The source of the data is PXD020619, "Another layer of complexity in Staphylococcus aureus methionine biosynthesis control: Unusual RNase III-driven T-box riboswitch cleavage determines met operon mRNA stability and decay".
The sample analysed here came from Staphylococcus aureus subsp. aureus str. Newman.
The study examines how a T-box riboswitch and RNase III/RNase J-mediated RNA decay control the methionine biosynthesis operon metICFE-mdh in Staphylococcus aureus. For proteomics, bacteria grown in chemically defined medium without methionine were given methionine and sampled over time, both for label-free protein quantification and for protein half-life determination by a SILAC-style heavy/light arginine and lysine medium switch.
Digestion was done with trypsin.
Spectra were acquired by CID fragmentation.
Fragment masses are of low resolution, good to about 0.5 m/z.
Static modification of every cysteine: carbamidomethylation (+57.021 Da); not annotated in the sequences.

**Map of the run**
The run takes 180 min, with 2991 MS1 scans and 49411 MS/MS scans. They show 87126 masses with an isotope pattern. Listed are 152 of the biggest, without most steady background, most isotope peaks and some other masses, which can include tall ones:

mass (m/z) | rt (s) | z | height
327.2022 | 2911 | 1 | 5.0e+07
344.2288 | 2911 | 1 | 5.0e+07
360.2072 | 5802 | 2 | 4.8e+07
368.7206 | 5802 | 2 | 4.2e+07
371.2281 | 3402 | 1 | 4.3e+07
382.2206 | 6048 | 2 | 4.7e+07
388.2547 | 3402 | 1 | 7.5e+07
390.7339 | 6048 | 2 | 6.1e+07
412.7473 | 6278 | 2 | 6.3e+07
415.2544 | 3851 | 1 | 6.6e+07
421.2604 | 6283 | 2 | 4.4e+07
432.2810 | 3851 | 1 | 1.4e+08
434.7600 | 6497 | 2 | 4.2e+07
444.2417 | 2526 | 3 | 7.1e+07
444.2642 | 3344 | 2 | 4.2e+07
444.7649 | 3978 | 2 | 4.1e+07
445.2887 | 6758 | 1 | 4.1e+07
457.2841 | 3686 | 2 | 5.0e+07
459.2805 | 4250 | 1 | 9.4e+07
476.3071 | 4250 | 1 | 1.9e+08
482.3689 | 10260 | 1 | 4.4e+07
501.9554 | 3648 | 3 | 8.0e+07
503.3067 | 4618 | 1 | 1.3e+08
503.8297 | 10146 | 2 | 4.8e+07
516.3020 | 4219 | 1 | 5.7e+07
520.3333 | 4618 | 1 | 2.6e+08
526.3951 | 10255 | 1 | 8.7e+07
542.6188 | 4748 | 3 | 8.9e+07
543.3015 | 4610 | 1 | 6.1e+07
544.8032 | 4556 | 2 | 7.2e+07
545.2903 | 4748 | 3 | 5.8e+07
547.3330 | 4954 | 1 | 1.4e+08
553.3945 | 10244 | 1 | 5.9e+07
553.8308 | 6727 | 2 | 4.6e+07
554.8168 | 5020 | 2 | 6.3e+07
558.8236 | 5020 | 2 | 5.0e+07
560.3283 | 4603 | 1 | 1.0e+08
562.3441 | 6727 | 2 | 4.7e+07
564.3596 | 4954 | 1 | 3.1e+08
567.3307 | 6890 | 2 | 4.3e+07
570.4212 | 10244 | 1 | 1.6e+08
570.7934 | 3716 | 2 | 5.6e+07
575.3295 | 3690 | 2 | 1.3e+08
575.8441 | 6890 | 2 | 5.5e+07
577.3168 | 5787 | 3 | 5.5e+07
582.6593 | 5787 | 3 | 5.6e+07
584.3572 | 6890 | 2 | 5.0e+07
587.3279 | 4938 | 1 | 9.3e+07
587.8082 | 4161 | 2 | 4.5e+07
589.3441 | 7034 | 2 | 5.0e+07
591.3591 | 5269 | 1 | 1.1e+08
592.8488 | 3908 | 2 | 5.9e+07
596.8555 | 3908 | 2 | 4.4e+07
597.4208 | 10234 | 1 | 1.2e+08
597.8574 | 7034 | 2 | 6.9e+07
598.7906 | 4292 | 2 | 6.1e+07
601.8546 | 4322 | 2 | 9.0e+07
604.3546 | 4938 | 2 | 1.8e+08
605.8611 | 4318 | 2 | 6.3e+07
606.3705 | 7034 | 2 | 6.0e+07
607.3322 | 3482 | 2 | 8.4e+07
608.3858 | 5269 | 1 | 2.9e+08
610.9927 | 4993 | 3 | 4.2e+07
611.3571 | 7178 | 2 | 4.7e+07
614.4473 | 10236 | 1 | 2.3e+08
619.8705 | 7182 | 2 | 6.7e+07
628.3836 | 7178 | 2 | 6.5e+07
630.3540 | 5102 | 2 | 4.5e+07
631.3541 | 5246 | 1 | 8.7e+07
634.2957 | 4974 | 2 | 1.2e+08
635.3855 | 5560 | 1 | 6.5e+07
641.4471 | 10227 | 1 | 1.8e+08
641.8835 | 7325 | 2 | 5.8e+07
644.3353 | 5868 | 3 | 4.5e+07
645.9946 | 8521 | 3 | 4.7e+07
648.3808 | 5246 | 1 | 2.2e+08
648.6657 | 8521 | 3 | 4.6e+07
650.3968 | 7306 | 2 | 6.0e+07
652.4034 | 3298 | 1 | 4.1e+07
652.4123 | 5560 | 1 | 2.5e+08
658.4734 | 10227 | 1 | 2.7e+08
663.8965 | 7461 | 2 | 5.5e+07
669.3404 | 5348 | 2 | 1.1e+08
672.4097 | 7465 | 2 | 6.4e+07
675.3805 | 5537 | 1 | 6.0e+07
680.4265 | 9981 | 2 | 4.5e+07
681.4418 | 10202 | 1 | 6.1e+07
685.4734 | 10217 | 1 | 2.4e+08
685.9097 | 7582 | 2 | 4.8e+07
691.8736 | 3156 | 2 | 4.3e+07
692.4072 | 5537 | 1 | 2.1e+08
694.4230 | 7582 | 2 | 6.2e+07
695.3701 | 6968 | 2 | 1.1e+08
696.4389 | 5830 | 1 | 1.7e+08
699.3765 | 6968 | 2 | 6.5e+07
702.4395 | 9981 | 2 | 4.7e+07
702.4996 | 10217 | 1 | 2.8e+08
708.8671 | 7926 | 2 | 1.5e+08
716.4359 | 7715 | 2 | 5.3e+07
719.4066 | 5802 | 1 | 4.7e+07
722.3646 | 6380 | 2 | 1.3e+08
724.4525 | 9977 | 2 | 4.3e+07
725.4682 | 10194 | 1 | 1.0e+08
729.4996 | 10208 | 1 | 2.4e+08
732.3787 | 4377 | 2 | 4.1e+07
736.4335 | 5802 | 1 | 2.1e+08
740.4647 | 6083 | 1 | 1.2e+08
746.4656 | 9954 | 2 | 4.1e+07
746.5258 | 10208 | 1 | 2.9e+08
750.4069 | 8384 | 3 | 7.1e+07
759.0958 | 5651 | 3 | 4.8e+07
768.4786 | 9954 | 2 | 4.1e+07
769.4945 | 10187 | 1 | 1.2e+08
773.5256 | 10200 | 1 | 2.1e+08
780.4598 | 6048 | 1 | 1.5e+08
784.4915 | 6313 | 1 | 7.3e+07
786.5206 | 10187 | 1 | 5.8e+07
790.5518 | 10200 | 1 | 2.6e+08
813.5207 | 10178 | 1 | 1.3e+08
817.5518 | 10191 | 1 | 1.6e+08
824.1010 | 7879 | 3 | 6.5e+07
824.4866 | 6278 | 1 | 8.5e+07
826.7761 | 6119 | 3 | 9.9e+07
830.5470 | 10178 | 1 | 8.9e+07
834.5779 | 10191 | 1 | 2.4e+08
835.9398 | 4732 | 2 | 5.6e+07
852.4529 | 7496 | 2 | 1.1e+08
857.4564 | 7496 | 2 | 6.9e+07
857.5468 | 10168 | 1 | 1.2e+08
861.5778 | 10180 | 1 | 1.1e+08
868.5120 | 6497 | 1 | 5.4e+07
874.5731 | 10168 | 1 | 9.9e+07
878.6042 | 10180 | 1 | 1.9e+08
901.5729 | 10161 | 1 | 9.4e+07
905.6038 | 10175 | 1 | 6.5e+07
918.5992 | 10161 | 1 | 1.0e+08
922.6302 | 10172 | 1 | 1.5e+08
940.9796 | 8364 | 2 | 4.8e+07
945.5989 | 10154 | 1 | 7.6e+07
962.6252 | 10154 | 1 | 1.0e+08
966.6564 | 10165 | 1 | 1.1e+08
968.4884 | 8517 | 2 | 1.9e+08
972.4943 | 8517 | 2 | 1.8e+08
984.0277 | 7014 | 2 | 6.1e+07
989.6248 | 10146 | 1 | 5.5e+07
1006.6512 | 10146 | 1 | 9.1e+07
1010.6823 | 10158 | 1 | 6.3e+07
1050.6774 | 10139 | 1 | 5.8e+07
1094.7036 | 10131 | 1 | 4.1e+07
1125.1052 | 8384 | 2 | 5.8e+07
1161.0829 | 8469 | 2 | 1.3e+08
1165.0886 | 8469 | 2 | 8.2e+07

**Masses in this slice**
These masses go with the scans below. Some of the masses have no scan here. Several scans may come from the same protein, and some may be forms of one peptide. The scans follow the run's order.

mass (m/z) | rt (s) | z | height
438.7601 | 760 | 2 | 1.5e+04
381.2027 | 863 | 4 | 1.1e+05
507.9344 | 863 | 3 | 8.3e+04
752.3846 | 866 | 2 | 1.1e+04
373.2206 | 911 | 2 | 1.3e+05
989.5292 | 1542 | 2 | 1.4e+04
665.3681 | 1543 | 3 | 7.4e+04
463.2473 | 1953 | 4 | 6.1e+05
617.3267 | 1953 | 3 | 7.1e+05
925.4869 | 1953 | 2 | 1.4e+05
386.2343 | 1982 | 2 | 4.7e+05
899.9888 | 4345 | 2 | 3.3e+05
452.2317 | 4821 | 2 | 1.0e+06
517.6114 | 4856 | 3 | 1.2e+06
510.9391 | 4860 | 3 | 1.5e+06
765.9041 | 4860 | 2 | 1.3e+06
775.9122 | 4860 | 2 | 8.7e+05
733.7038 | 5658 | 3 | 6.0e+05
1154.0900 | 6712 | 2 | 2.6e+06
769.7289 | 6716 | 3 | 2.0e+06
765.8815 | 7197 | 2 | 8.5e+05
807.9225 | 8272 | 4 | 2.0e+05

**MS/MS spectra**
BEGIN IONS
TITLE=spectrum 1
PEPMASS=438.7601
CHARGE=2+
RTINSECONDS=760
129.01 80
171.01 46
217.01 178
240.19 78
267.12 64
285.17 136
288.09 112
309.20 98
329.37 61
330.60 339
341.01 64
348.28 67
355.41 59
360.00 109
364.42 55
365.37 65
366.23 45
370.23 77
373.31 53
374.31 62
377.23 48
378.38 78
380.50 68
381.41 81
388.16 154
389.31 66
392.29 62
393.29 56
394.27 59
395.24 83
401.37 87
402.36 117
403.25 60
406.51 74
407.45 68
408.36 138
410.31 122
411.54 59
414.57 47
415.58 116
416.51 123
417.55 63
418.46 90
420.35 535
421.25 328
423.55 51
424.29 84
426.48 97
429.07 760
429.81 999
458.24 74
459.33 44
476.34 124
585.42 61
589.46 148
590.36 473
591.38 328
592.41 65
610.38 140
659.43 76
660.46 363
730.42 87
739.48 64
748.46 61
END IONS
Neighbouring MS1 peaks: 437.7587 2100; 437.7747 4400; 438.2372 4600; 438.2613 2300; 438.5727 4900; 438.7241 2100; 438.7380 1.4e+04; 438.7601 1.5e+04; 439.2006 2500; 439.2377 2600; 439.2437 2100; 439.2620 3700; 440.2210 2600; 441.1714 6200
Peptide call: TDALQGK(+8.01)K(+8.01) 99%
Peak identities:
429.81	p-H2O^2
660.46	y6
330.60	y6^2
217.01	b2
388.16	y7^2
589.46	y5
476.34	y4
288.09	b3
401.37	b4
348.28	y3

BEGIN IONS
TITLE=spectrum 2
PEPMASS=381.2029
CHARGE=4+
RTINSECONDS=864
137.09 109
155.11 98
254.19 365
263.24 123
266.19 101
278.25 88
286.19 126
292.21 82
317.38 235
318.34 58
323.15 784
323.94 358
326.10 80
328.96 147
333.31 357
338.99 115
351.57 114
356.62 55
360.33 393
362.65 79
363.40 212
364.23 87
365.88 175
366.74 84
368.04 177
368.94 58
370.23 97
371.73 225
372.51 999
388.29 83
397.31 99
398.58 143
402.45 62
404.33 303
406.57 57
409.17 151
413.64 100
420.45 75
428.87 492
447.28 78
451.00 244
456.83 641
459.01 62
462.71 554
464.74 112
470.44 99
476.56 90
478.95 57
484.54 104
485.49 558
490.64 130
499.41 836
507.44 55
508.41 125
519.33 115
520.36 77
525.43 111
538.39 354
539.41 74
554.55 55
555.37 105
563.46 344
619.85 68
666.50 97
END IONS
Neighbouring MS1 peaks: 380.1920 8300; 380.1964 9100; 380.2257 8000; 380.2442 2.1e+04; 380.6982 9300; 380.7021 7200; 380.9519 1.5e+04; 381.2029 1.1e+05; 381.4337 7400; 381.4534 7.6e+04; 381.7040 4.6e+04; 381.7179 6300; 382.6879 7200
Peptide call: LR(+10.01)EEQHGHQIEK(+8.01) 99%
Peak identities:
499.41	b8^2
456.83	b11^3
428.87	y7^2
360.33	y6^2
333.31	b8^3
538.39	b4
563.46	b9^2
409.17	b3
263.24	b2-NH3 or y4^2
525.43	y4
137.09	y1-H2O
266.19	y2-H2O
397.31	y3
155.11	y1
666.50	b5
539.41	b4 iso1
619.85	b10^2
402.45	b6^2
507.44	y4-H2O

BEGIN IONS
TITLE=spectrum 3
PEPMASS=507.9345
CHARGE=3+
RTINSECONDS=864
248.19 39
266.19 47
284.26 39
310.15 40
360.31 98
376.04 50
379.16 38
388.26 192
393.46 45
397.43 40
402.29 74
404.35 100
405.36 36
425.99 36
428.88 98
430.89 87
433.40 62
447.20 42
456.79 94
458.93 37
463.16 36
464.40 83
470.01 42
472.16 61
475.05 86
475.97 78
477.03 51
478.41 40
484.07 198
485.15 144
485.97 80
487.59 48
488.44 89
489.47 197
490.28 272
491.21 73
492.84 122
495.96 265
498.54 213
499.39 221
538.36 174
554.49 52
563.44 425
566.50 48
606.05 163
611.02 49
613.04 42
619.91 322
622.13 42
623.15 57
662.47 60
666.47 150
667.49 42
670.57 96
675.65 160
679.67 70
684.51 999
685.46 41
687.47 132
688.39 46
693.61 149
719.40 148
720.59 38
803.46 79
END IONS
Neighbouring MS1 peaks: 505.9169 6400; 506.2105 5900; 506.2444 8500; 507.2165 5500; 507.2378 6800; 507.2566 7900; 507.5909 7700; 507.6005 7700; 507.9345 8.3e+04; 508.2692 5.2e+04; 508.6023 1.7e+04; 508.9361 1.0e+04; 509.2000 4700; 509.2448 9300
The same neutral mass as scan 2, at another charge and at about the same time. The peaks in common include scan 2's b6^2, b8^2, b9^2, b10^2, b11^3, y3, y6^2 and y7^2.
Peptide call: LR(+10.01)EEQHGHQIEK(+8.01) 99%
Peak identities:
684.51	b11^2
563.44	b9^2
619.91	b10^2
490.28	b8-H2O^2
499.39	b8^2
538.36	b4
666.47	b5
719.40	y6
492.84	y8^2
360.31	y6^2
428.88	y7^2
456.79	b11^3
430.89	b7^2
803.46	b6
402.29	b6^2
662.47	y5
266.19	y2-H2O
667.49	b5 iso1
397.43	y3
284.26	y2
720.59	y6 iso1

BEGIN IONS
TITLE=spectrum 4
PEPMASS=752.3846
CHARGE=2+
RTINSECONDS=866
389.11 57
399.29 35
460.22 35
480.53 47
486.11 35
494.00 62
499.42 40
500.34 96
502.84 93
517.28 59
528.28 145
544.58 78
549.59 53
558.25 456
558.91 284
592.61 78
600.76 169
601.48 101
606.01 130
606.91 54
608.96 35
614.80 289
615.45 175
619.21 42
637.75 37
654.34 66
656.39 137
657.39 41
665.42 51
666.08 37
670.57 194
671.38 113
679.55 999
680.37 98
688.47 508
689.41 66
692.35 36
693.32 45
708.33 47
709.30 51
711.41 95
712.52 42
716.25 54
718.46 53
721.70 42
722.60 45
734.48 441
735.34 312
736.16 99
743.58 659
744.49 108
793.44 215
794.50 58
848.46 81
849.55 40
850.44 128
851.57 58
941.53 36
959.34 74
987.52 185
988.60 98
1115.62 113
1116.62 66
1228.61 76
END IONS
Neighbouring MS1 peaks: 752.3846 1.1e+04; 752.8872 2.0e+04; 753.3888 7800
Peptide call: LREEQHGHQIEK 99%
Peak identities:
679.55	b11^2
743.58	p-H2O^2
558.25	b9^2
793.44	b6
987.52	b8
528.28	b4
656.39	b5
850.44	b7
1115.62	b9
988.60	b8 iso1
500.34	a4 or y4-NH3
711.41	y6
848.46	y7
1228.61	b10
654.34	y5
1116.62	b9 iso1
517.28	y4
794.50	b6 iso1
851.57	b7 iso1
693.32	y6-H2O
712.52	y6 iso1
657.39	b5 iso1
849.55	y7 iso1
499.42	y4-H2O
399.29	b3

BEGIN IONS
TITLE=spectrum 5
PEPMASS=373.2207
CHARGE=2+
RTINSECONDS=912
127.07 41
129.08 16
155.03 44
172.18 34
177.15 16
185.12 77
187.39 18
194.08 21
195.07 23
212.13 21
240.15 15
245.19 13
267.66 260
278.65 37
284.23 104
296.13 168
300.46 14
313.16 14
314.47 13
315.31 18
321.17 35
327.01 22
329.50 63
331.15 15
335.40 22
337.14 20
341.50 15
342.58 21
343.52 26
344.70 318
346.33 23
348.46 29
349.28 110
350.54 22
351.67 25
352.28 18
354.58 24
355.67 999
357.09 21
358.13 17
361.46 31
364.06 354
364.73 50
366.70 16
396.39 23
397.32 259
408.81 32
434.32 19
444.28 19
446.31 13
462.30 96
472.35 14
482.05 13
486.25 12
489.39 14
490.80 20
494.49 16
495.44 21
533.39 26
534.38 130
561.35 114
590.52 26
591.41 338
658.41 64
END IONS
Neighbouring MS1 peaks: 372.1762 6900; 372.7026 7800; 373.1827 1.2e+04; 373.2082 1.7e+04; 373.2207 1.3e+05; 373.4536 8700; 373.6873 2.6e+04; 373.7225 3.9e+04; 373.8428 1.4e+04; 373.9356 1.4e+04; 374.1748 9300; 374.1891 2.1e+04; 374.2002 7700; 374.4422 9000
Peptide call: GPGHLVR(+10.01) 99%
Peak identities:
364.06	p-H2O^2
591.41	y5
344.70	y6^2
267.66	y4^2
397.32	y3
296.13	y5^2
534.38	y4
561.35	b6
349.28	b4
284.23	y2
462.30	b5
185.12	y1
155.03	b2
127.07	a2
321.17	a4
533.39	a6
194.08	b3-H2O
212.13	b3

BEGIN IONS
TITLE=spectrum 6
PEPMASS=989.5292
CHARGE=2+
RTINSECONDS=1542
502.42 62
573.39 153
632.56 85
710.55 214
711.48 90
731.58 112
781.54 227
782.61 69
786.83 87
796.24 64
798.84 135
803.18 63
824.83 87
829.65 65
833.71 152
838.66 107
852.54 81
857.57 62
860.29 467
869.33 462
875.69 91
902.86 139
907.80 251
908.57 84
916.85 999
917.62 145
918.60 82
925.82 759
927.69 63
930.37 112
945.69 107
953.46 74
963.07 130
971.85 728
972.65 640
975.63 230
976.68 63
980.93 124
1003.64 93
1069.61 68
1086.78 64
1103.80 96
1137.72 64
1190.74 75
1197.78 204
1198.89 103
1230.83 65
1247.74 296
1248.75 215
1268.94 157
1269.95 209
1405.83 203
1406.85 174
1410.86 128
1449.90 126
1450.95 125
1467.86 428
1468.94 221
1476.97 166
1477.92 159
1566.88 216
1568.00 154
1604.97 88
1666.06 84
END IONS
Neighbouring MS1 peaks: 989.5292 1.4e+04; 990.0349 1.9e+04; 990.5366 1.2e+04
Peptide call: KIAVVGYGSQGHAHAQNLK 90%
Peak identities:
916.85	b18^2 or y18-H2O^2
925.82	y18^2
860.29	b17^2 or y17-H2O^2
869.33	y17^2
1467.86	y14
1247.74	y12
975.63	y9
781.54	y7
1468.94	y14 iso1
1566.88	y15
1248.75	y12 iso1
710.55	y6
1197.78	b12
1405.83	b14
1406.85	b14 iso1
1476.97	b15
1477.92	b15 iso1
1568.00	y15 iso1
573.39	y5
833.71	y16^2
1410.86	y13
980.93	p-H2O^2
731.58	b7
1198.89	b12 iso1
1103.80	y10
1003.64	b10
875.69	b9
711.48	y6 iso1
1604.97	b16
1666.06	y16
918.60	y8
1190.74	y11
782.61	y7 iso1
1230.83	y12-NH3
1086.78	y10-NH3
803.18	b16^2
976.68	y9 iso1
857.57	b9-H2O
502.42	y4

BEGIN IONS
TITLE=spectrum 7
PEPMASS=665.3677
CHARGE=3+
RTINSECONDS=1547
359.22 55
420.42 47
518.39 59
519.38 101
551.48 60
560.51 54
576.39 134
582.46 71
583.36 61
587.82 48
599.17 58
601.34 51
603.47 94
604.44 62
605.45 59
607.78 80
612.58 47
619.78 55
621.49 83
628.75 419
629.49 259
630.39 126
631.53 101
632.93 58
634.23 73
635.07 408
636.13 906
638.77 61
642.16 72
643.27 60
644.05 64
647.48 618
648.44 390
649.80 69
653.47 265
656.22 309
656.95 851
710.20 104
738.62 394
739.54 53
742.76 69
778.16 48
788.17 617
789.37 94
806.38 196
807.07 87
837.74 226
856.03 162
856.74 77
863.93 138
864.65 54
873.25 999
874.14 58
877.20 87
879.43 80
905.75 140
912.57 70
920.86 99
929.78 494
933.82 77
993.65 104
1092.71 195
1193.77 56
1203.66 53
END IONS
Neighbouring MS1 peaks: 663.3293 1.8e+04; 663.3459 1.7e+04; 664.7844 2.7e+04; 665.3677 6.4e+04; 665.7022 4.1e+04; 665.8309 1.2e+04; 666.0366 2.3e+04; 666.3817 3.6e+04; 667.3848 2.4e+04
Peptide call: K(+8.01)IAVVGYGSQGHAHAQNLK(+8.01) 95%
Peak identities:
873.25	y17^2
788.17	y15^2
929.78	y18^2
628.75	y12^2
738.62	y14^2
837.74	y16^2
863.93	b17^2 or y17-H2O^2
576.39	b6
993.65	b10-H2O
710.20	y13^2
519.38	b5
603.47	b12^2
807.07	b16^2
638.77	b13^2
420.42	b4

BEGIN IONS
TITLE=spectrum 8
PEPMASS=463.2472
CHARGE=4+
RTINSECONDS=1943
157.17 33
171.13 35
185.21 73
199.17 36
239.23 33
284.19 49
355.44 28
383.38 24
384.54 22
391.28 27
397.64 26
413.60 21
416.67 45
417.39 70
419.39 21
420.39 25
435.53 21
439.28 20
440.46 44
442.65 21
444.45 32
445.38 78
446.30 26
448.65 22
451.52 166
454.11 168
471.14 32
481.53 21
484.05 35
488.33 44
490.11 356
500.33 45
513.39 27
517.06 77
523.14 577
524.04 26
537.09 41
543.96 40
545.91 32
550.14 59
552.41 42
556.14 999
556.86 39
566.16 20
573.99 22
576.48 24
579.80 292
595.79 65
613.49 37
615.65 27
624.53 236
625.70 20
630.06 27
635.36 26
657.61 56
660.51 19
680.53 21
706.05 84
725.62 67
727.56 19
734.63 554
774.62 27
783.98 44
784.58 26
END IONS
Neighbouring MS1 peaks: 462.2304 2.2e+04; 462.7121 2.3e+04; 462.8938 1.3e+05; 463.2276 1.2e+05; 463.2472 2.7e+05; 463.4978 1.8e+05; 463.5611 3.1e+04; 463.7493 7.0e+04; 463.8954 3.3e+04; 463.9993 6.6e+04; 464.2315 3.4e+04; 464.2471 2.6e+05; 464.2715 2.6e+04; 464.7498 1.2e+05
Peptide call: IAVVGYGSQGHAHAQNLK 99%
Peak identities:
556.14	y16^3
523.14	y15^3
734.63	y14^2
490.11	y14^3
579.80	y17^3
624.53	y12^2
706.05	y13^2
185.21	b2
284.19	b3
440.46	b5
157.17	a2
383.38	b4
660.51	b7

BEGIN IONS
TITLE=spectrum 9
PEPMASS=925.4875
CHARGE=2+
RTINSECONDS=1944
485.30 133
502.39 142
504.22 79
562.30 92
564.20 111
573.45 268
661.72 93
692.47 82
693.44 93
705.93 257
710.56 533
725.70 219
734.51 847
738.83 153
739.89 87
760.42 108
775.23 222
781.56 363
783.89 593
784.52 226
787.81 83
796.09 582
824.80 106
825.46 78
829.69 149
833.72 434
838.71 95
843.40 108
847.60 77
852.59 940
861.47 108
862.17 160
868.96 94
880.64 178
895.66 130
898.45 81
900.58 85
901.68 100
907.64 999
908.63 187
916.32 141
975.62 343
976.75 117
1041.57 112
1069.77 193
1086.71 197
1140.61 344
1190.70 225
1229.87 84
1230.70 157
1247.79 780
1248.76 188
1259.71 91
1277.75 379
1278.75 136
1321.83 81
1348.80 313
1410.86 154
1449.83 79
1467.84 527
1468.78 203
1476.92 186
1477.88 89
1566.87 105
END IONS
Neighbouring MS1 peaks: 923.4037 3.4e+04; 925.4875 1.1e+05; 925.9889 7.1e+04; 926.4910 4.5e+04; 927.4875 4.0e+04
Relative to scan 6, this peptide measures about 128.08 Da lighter. Shared peaks include that scan's y7, y9, y11, y12, y13, y14, y15 and y16^2. Shifted by that mass: that scan's b12 to 1069.77 (b11 here), b14 to 1277.75 (b13 here), b15 to 1348.80 (b14 here), b16 to 1476.92 (b15 here).
Peptide call: IAVVGYGSQGHAHAQNLK 99%
Peak identities:
852.59	b17^2
734.51	y14^2
1247.79	y12
783.89	y15^2
796.09	b16^2
710.56	y6
1467.84	y14
833.72	y16^2
1277.75	b13
781.56	y7
1140.61	b12
975.62	y9
1348.80	b14
573.45	y5
705.93	y13^2
1190.70	y11
1468.78	y14 iso1
1086.71	y10-NH3
1069.77	b11
1248.76	y12 iso1
1476.92	b15
1230.70	y12-NH3
1410.86	y13
502.39	y4
1278.75	b13 iso1
976.75	y9 iso1
1566.87	y15
693.44	y6-NH3
1259.71	b13-H2O
1477.88	b15 iso1
900.58	y8-H2O
692.47	y6-H2O
1449.83	y14-H2O
847.60	a9

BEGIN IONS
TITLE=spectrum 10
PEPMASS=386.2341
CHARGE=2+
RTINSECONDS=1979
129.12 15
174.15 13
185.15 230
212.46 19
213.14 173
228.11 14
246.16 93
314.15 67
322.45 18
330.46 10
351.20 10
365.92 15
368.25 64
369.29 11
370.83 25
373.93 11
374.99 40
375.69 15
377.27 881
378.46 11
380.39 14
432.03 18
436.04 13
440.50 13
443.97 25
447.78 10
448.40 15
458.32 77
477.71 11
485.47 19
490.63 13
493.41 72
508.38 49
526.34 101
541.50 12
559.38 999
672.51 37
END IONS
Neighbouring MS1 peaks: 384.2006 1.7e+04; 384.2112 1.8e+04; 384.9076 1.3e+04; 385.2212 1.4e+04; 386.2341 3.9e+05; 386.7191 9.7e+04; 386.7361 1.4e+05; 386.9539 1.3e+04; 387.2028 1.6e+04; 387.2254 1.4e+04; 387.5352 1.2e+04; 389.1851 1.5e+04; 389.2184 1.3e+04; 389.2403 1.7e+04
Peptide call: VITPDVK 95%
Peak identities:
559.38	y5
377.27	p-H2O^2
185.15	a2
213.14	b2
526.34	b5
246.16	y2
458.32	y4
314.15	b3
508.38	b5-H2O
672.51	y6

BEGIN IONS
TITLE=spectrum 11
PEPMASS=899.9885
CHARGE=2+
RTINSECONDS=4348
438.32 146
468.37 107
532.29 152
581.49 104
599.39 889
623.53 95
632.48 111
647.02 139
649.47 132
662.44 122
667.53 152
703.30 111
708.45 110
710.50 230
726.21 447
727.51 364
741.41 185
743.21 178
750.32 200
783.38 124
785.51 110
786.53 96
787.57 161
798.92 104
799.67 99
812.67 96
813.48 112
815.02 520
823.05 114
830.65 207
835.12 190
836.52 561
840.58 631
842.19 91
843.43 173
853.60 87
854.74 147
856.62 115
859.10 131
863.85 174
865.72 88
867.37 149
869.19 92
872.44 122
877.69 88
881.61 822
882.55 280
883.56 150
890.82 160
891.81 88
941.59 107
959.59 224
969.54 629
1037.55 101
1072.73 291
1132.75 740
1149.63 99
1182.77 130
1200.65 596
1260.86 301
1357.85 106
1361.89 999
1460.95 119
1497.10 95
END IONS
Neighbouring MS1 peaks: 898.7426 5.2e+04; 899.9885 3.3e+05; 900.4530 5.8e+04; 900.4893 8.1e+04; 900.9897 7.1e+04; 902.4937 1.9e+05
Peptide call: IGPAVTQYEIQPAQGVK 99%
Peak identities:
1361.89	y12
599.39	y6
1132.75	y10
840.58	y8
969.54	y9
1200.65	b11
815.02	y15^2
727.51	y7
1260.86	y11
1072.73	b10
710.50	y7-NH3
959.59	b9
830.65	b8
667.53	b7
438.32	b5
649.47	b7-H2O
1182.77	b11-H2O
1460.95	y13
813.48	b8-NH3
941.59	b9-H2O
581.49	y6-H2O
812.67	b8-H2O

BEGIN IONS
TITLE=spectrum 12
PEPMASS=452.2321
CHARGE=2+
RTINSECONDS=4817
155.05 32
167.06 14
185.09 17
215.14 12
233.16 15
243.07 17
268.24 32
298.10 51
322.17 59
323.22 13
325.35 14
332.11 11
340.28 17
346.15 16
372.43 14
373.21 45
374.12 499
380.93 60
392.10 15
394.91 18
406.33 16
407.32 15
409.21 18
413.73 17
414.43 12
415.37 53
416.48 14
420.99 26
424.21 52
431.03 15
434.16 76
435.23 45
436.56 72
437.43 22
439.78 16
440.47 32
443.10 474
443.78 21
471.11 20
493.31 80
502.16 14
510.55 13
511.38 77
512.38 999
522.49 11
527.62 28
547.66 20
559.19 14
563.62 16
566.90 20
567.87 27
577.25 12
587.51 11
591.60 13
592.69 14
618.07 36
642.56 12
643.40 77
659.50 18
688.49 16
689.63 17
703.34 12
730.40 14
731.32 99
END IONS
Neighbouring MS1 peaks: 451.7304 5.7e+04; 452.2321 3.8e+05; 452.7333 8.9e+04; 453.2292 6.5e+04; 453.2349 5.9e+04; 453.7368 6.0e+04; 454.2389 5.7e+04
Peptide call: EMMPFIK(+8.01) 99%
Peak identities:
512.38	y4
374.12	b3-H2O
443.10	p-H2O^2
731.32	b6-H2O
643.40	y5
322.17	y5^2
415.37	y3
155.05	y1
268.24	y2
416.48	y3 iso1

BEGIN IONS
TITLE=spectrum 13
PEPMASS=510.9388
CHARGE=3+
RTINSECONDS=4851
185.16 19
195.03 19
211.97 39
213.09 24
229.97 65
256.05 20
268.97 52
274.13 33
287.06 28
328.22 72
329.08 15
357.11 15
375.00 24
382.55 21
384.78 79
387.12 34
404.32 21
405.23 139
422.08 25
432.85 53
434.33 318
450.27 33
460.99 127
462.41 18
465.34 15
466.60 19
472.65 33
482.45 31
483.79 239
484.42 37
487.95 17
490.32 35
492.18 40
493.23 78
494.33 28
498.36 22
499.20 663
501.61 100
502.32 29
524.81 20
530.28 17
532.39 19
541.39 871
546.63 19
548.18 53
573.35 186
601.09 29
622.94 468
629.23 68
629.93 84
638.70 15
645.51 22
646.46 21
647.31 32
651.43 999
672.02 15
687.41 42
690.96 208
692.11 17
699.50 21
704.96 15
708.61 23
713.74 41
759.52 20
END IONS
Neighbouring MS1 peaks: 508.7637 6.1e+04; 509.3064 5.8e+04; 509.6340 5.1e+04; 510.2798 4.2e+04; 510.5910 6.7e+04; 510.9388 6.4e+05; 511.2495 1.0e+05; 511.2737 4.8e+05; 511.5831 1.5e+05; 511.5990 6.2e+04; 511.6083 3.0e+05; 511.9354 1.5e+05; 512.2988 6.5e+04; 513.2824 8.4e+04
Peptide call: DNGYDVVIGIRPGR 90%; DNGYDVVIGLRPGR 5%
The sequence fits with Ile and with Leu.
Peak identities under the best match:
651.43	y12^2
541.39	y10^2
622.94	y11^2
434.33	y8^2
483.79	y9^2
384.78	y7^2
229.97	b2
548.18	b5-NH3
450.27	b4
287.06	b3
708.61	y13^2

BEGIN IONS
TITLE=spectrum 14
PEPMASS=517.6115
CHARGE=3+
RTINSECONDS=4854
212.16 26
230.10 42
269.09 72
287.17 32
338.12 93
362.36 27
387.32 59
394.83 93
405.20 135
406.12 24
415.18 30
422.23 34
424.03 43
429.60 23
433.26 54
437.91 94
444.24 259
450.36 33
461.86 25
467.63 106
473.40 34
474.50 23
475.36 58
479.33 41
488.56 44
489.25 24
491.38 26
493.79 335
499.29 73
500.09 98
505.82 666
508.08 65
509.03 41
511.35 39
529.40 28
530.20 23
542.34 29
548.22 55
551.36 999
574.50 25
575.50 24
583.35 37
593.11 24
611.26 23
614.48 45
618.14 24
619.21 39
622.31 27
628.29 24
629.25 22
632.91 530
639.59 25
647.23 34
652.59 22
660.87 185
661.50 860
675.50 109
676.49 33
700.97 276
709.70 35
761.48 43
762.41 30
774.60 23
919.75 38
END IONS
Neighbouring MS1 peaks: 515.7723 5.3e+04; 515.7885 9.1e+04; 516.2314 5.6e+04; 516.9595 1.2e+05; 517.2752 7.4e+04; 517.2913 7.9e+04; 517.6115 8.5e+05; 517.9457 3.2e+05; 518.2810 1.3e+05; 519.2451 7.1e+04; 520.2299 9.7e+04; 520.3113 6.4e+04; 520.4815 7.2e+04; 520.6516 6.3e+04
Against scan 13, this peptide measures about 20.02 Da heavier. The peaks in common include scan 13's b2 and b3. Moved by the same mass, divided by the ion's charge: scan 13's y7^2 to 394.83, y8^2 to 444.24, y9^2 to 493.79, y10^2 to 551.36, y11^2 to 632.91.
Peptide call: DNGYDVVIGIR(+10.01)PGR(+10.01) 80%; DNGYDVVIGLR(+10.01)PGR(+10.01) 15%
The sequence fits with Ile and with Leu.
Peak identities under the best match:
551.36	y10^2
661.50	y12^2
632.91	y11^2
493.79	y9^2
444.24	y8^2
675.50	y6
467.63	b9^2
338.12	y6^2
394.83	y7^2
269.09	b3-H2O
230.10	b2
676.49	y6 iso1
287.17	b3

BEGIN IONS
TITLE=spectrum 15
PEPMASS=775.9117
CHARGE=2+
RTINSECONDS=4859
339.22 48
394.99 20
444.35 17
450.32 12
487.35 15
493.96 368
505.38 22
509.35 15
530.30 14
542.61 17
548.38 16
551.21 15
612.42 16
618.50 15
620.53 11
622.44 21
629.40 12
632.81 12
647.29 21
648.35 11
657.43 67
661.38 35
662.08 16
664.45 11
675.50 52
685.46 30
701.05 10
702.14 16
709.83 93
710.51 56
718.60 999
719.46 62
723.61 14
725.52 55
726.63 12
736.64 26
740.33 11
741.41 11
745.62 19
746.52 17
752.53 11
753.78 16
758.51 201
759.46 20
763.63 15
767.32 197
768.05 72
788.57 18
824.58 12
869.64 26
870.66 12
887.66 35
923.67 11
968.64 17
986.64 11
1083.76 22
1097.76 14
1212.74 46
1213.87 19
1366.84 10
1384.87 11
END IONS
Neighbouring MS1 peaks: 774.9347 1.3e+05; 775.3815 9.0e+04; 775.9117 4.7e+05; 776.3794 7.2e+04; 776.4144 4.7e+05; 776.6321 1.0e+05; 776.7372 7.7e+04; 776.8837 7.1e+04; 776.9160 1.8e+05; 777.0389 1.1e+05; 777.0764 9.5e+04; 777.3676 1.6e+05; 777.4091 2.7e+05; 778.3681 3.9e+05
Against scan 13, this peptide measures about 20.01 Da heavier. Moved by the same mass, divided by the ion's charge: scan 13's y9^2 to 493.96, y12^2 to 661.38, y13^2 to 718.60.
Peptide call: DNGYDVVIGIR(+10.01)PGR(+10.01) 80%; DNGYDVVIGLR(+10.01)PGR(+10.01) 15%
The sequence fits with Ile and with Leu.
Peak identities under the best match:
718.60	y13^2
493.96	y9^2
767.32	p-H2O^2
709.83	y13-H2O^2 or y13-NH3^2
657.43	y6-H2O
675.50	y6
339.22	y3
1212.74	b11
661.38	y12^2
887.66	y8
869.64	y8-H2O
505.38	y4
1083.76	y10-H2O
647.29	b6-NH3
1213.87	b11 iso1
648.35	b6-NH3 iso1

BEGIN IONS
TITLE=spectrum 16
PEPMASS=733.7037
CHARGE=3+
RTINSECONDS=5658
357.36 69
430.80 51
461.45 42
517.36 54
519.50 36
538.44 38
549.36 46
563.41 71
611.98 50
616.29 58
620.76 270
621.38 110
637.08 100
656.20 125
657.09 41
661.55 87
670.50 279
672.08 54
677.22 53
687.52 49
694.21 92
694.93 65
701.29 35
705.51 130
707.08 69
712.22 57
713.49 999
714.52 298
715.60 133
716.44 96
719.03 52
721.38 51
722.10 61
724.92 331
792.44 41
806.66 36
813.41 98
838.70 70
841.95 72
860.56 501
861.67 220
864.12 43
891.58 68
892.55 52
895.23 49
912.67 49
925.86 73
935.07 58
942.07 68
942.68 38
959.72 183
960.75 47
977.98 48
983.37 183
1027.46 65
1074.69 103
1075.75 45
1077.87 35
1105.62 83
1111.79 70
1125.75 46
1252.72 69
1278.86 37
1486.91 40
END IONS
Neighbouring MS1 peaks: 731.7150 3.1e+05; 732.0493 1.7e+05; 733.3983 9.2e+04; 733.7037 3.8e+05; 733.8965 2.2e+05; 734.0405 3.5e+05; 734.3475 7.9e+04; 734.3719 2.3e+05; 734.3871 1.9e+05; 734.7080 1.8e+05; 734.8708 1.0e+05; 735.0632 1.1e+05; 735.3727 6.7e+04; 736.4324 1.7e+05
Peptide call: SFDKAKEDGFDVFPVAEAVK 99%
Peak identities:
713.49	y7
860.56	y8
714.52	y7 iso1
670.50	b12^2
620.76	b11^2
983.37	y18^2
959.72	y9
1074.69	y10
661.55	b12-H2O^2
925.86	y17^2
841.95	b15^2
563.41	b10^2
357.36	y7^2
942.07	b17^2
517.36	y5
430.80	y8^2
960.75	y9 iso1
1125.75	b10
549.36	b5
1075.75	y10 iso1
792.44	b14^2
1486.91	b13
1278.86	y12
806.66	b7

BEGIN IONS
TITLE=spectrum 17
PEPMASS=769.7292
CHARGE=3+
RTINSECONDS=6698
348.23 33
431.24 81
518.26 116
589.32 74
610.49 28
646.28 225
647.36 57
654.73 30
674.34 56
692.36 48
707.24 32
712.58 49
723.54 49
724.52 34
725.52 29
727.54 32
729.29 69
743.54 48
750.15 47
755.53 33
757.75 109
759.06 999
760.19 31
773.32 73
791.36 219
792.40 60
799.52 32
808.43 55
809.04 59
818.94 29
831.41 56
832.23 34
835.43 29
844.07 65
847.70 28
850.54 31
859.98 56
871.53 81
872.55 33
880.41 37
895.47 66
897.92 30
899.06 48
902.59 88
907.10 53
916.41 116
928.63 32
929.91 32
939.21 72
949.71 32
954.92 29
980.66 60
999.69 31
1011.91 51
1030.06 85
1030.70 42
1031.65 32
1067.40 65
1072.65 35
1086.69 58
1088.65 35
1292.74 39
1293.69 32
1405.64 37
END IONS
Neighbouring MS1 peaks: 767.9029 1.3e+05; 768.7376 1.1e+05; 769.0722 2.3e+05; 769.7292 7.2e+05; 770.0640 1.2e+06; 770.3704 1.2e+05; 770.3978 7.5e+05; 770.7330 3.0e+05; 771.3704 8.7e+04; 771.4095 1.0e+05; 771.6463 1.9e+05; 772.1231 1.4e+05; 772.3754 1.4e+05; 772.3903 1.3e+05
Peptide call: TFVEGSAVPSLFGIQQGASGQAR 99%
Peak identities:
759.06	y15^2
646.28	y7
791.36	b8
518.26	y5
916.41	y19^2
902.59	y9
1030.06	y21^2
431.24	y4
589.32	y6
895.47	b18^2
844.07	y17^2
792.40	b8 iso1
980.66	y20^2
647.36	y7 iso1
831.41	b16^2
859.98	b17^2
674.34	b7-H2O
808.43	y16^2
692.36	b7
1292.74	b13
1405.64	b14
1072.65	y11
1088.65	b11
348.23	b3
1293.69	b13 iso1
610.49	y12^2

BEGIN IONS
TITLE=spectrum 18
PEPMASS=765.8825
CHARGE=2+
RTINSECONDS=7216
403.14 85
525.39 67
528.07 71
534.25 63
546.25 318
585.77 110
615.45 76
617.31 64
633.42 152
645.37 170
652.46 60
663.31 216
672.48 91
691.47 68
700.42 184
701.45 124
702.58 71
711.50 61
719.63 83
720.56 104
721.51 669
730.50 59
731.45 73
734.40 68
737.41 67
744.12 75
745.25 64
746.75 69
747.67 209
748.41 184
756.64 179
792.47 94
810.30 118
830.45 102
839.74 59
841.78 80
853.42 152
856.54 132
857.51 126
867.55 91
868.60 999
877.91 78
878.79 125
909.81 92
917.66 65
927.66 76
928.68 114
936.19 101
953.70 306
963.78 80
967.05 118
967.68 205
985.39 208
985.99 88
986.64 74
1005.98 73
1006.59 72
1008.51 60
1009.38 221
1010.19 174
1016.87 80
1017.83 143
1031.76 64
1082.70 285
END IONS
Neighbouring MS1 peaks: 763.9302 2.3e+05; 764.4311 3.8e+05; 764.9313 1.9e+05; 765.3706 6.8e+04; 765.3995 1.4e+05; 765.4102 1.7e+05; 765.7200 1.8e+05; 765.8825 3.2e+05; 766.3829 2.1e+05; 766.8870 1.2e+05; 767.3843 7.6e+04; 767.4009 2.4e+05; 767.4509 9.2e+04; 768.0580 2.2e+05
Peptide call: EDGFDVFPVAEAVK(+8.01) 99%
Peak identities:
868.60	y8
721.51	y7
546.25	b5-H2O
1082.70	y10
663.31	b6
967.68	y9
645.37	b6-H2O
810.30	b7
792.47	b7-H2O
615.45	y11^2
1006.59	b9
525.39	y5

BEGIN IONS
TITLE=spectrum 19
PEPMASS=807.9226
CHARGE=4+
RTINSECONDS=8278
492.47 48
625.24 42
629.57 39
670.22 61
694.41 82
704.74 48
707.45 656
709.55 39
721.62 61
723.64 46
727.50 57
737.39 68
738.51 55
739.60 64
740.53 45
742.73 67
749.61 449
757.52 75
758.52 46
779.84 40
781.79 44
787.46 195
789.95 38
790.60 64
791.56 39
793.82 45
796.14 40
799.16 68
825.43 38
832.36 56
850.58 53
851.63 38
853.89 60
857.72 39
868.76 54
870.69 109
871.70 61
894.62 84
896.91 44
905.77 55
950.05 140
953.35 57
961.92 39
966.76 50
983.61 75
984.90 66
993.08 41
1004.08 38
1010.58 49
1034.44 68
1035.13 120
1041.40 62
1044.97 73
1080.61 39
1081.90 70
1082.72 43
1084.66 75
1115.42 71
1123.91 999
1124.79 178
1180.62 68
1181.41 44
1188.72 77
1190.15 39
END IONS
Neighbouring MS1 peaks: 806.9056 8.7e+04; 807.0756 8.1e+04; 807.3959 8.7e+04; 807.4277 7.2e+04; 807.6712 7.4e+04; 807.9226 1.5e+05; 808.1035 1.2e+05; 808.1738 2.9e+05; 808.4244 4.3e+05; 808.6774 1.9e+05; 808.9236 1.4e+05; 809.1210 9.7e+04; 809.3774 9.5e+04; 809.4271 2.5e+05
Peptide call: QADVIMVLLPDEIQGDVYK(+8.01)NEIEPNLEK(+8.01) 90%
Peak identities:
1123.91	y19^2
749.61	y19^3
787.46	y20^3
870.69	b8
983.61	b9
757.52	b7
737.39	y6
871.70	b8 iso1
850.58	y7
758.52	b7 iso1
1080.61	b10

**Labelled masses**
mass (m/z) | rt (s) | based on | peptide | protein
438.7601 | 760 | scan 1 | TDALQGK(+8.01)K(+8.01) | ilvC
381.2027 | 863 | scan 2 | LR(+10.01)EEQHGHQIEK(+8.01) | ilvC
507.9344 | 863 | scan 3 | LR(+10.01)EEQHGHQIEK(+8.01) | ilvC
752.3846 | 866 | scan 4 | LREEQHGHQIEK | ilvC
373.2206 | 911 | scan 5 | GPGHLVR(+10.01) | ilvC
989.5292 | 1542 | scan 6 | KIAVVGYGSQGHAHAQNLK | ilvC
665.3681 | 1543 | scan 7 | K(+8.01)IAVVGYGSQGHAHAQNLK(+8.01) | ilvC
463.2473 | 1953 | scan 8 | IAVVGYGSQGHAHAQNLK | ilvC
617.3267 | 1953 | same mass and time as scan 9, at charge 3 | IAVVGYGSQGHAHAQNLK | ilvC
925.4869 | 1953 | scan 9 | IAVVGYGSQGHAHAQNLK | ilvC
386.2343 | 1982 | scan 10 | VITPDVK | ilvC
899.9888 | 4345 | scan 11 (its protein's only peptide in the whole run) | IGPAVTQYEIQPAQGVK | ftsK (rests on one peptide)
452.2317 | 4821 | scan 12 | EMMPFIK(+8.01) | ilvC
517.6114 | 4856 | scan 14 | DNGYDVVIGIR(+10.01)PGR(+10.01) (I or L uncertain) | ilvC
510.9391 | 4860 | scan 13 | DNGYDVVIGIRPGR | ilvC
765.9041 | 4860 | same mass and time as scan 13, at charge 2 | DNGYDVVIGIRPGR | ilvC
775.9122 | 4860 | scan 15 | DNGYDVVIGIR(+10.01)PGR(+10.01) (I or L uncertain) | ilvC
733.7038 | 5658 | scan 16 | SFDKAKEDGFDVFPVAEAVK | ilvC
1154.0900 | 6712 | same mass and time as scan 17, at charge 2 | TFVEGSAVPSLFGIQQGASGQAR | ilvC
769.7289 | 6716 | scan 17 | TFVEGSAVPSLFGIQQGASGQAR | ilvC
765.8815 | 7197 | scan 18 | EDGFDVFPVAEAVK(+8.01) | ilvC
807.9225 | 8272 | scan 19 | QADVIMVLLPDEIQGDVYK(+8.01)NEIEPNLEK(+8.01) | ilvC

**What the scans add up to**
- Scans 1, 2, 3, 4, 5, 6, 7, 8, 9, 10, 12, 13, 14, 15, 16, 17, 18 and 19: 12 peptides of Ketol-acid reductoisomerase (NADP(+)) (ilvC, A6QIQ2). These scans cover residues 12-99, 131-137, 139-161, 265-271, 304-315 and 322-328 of its 334 residues.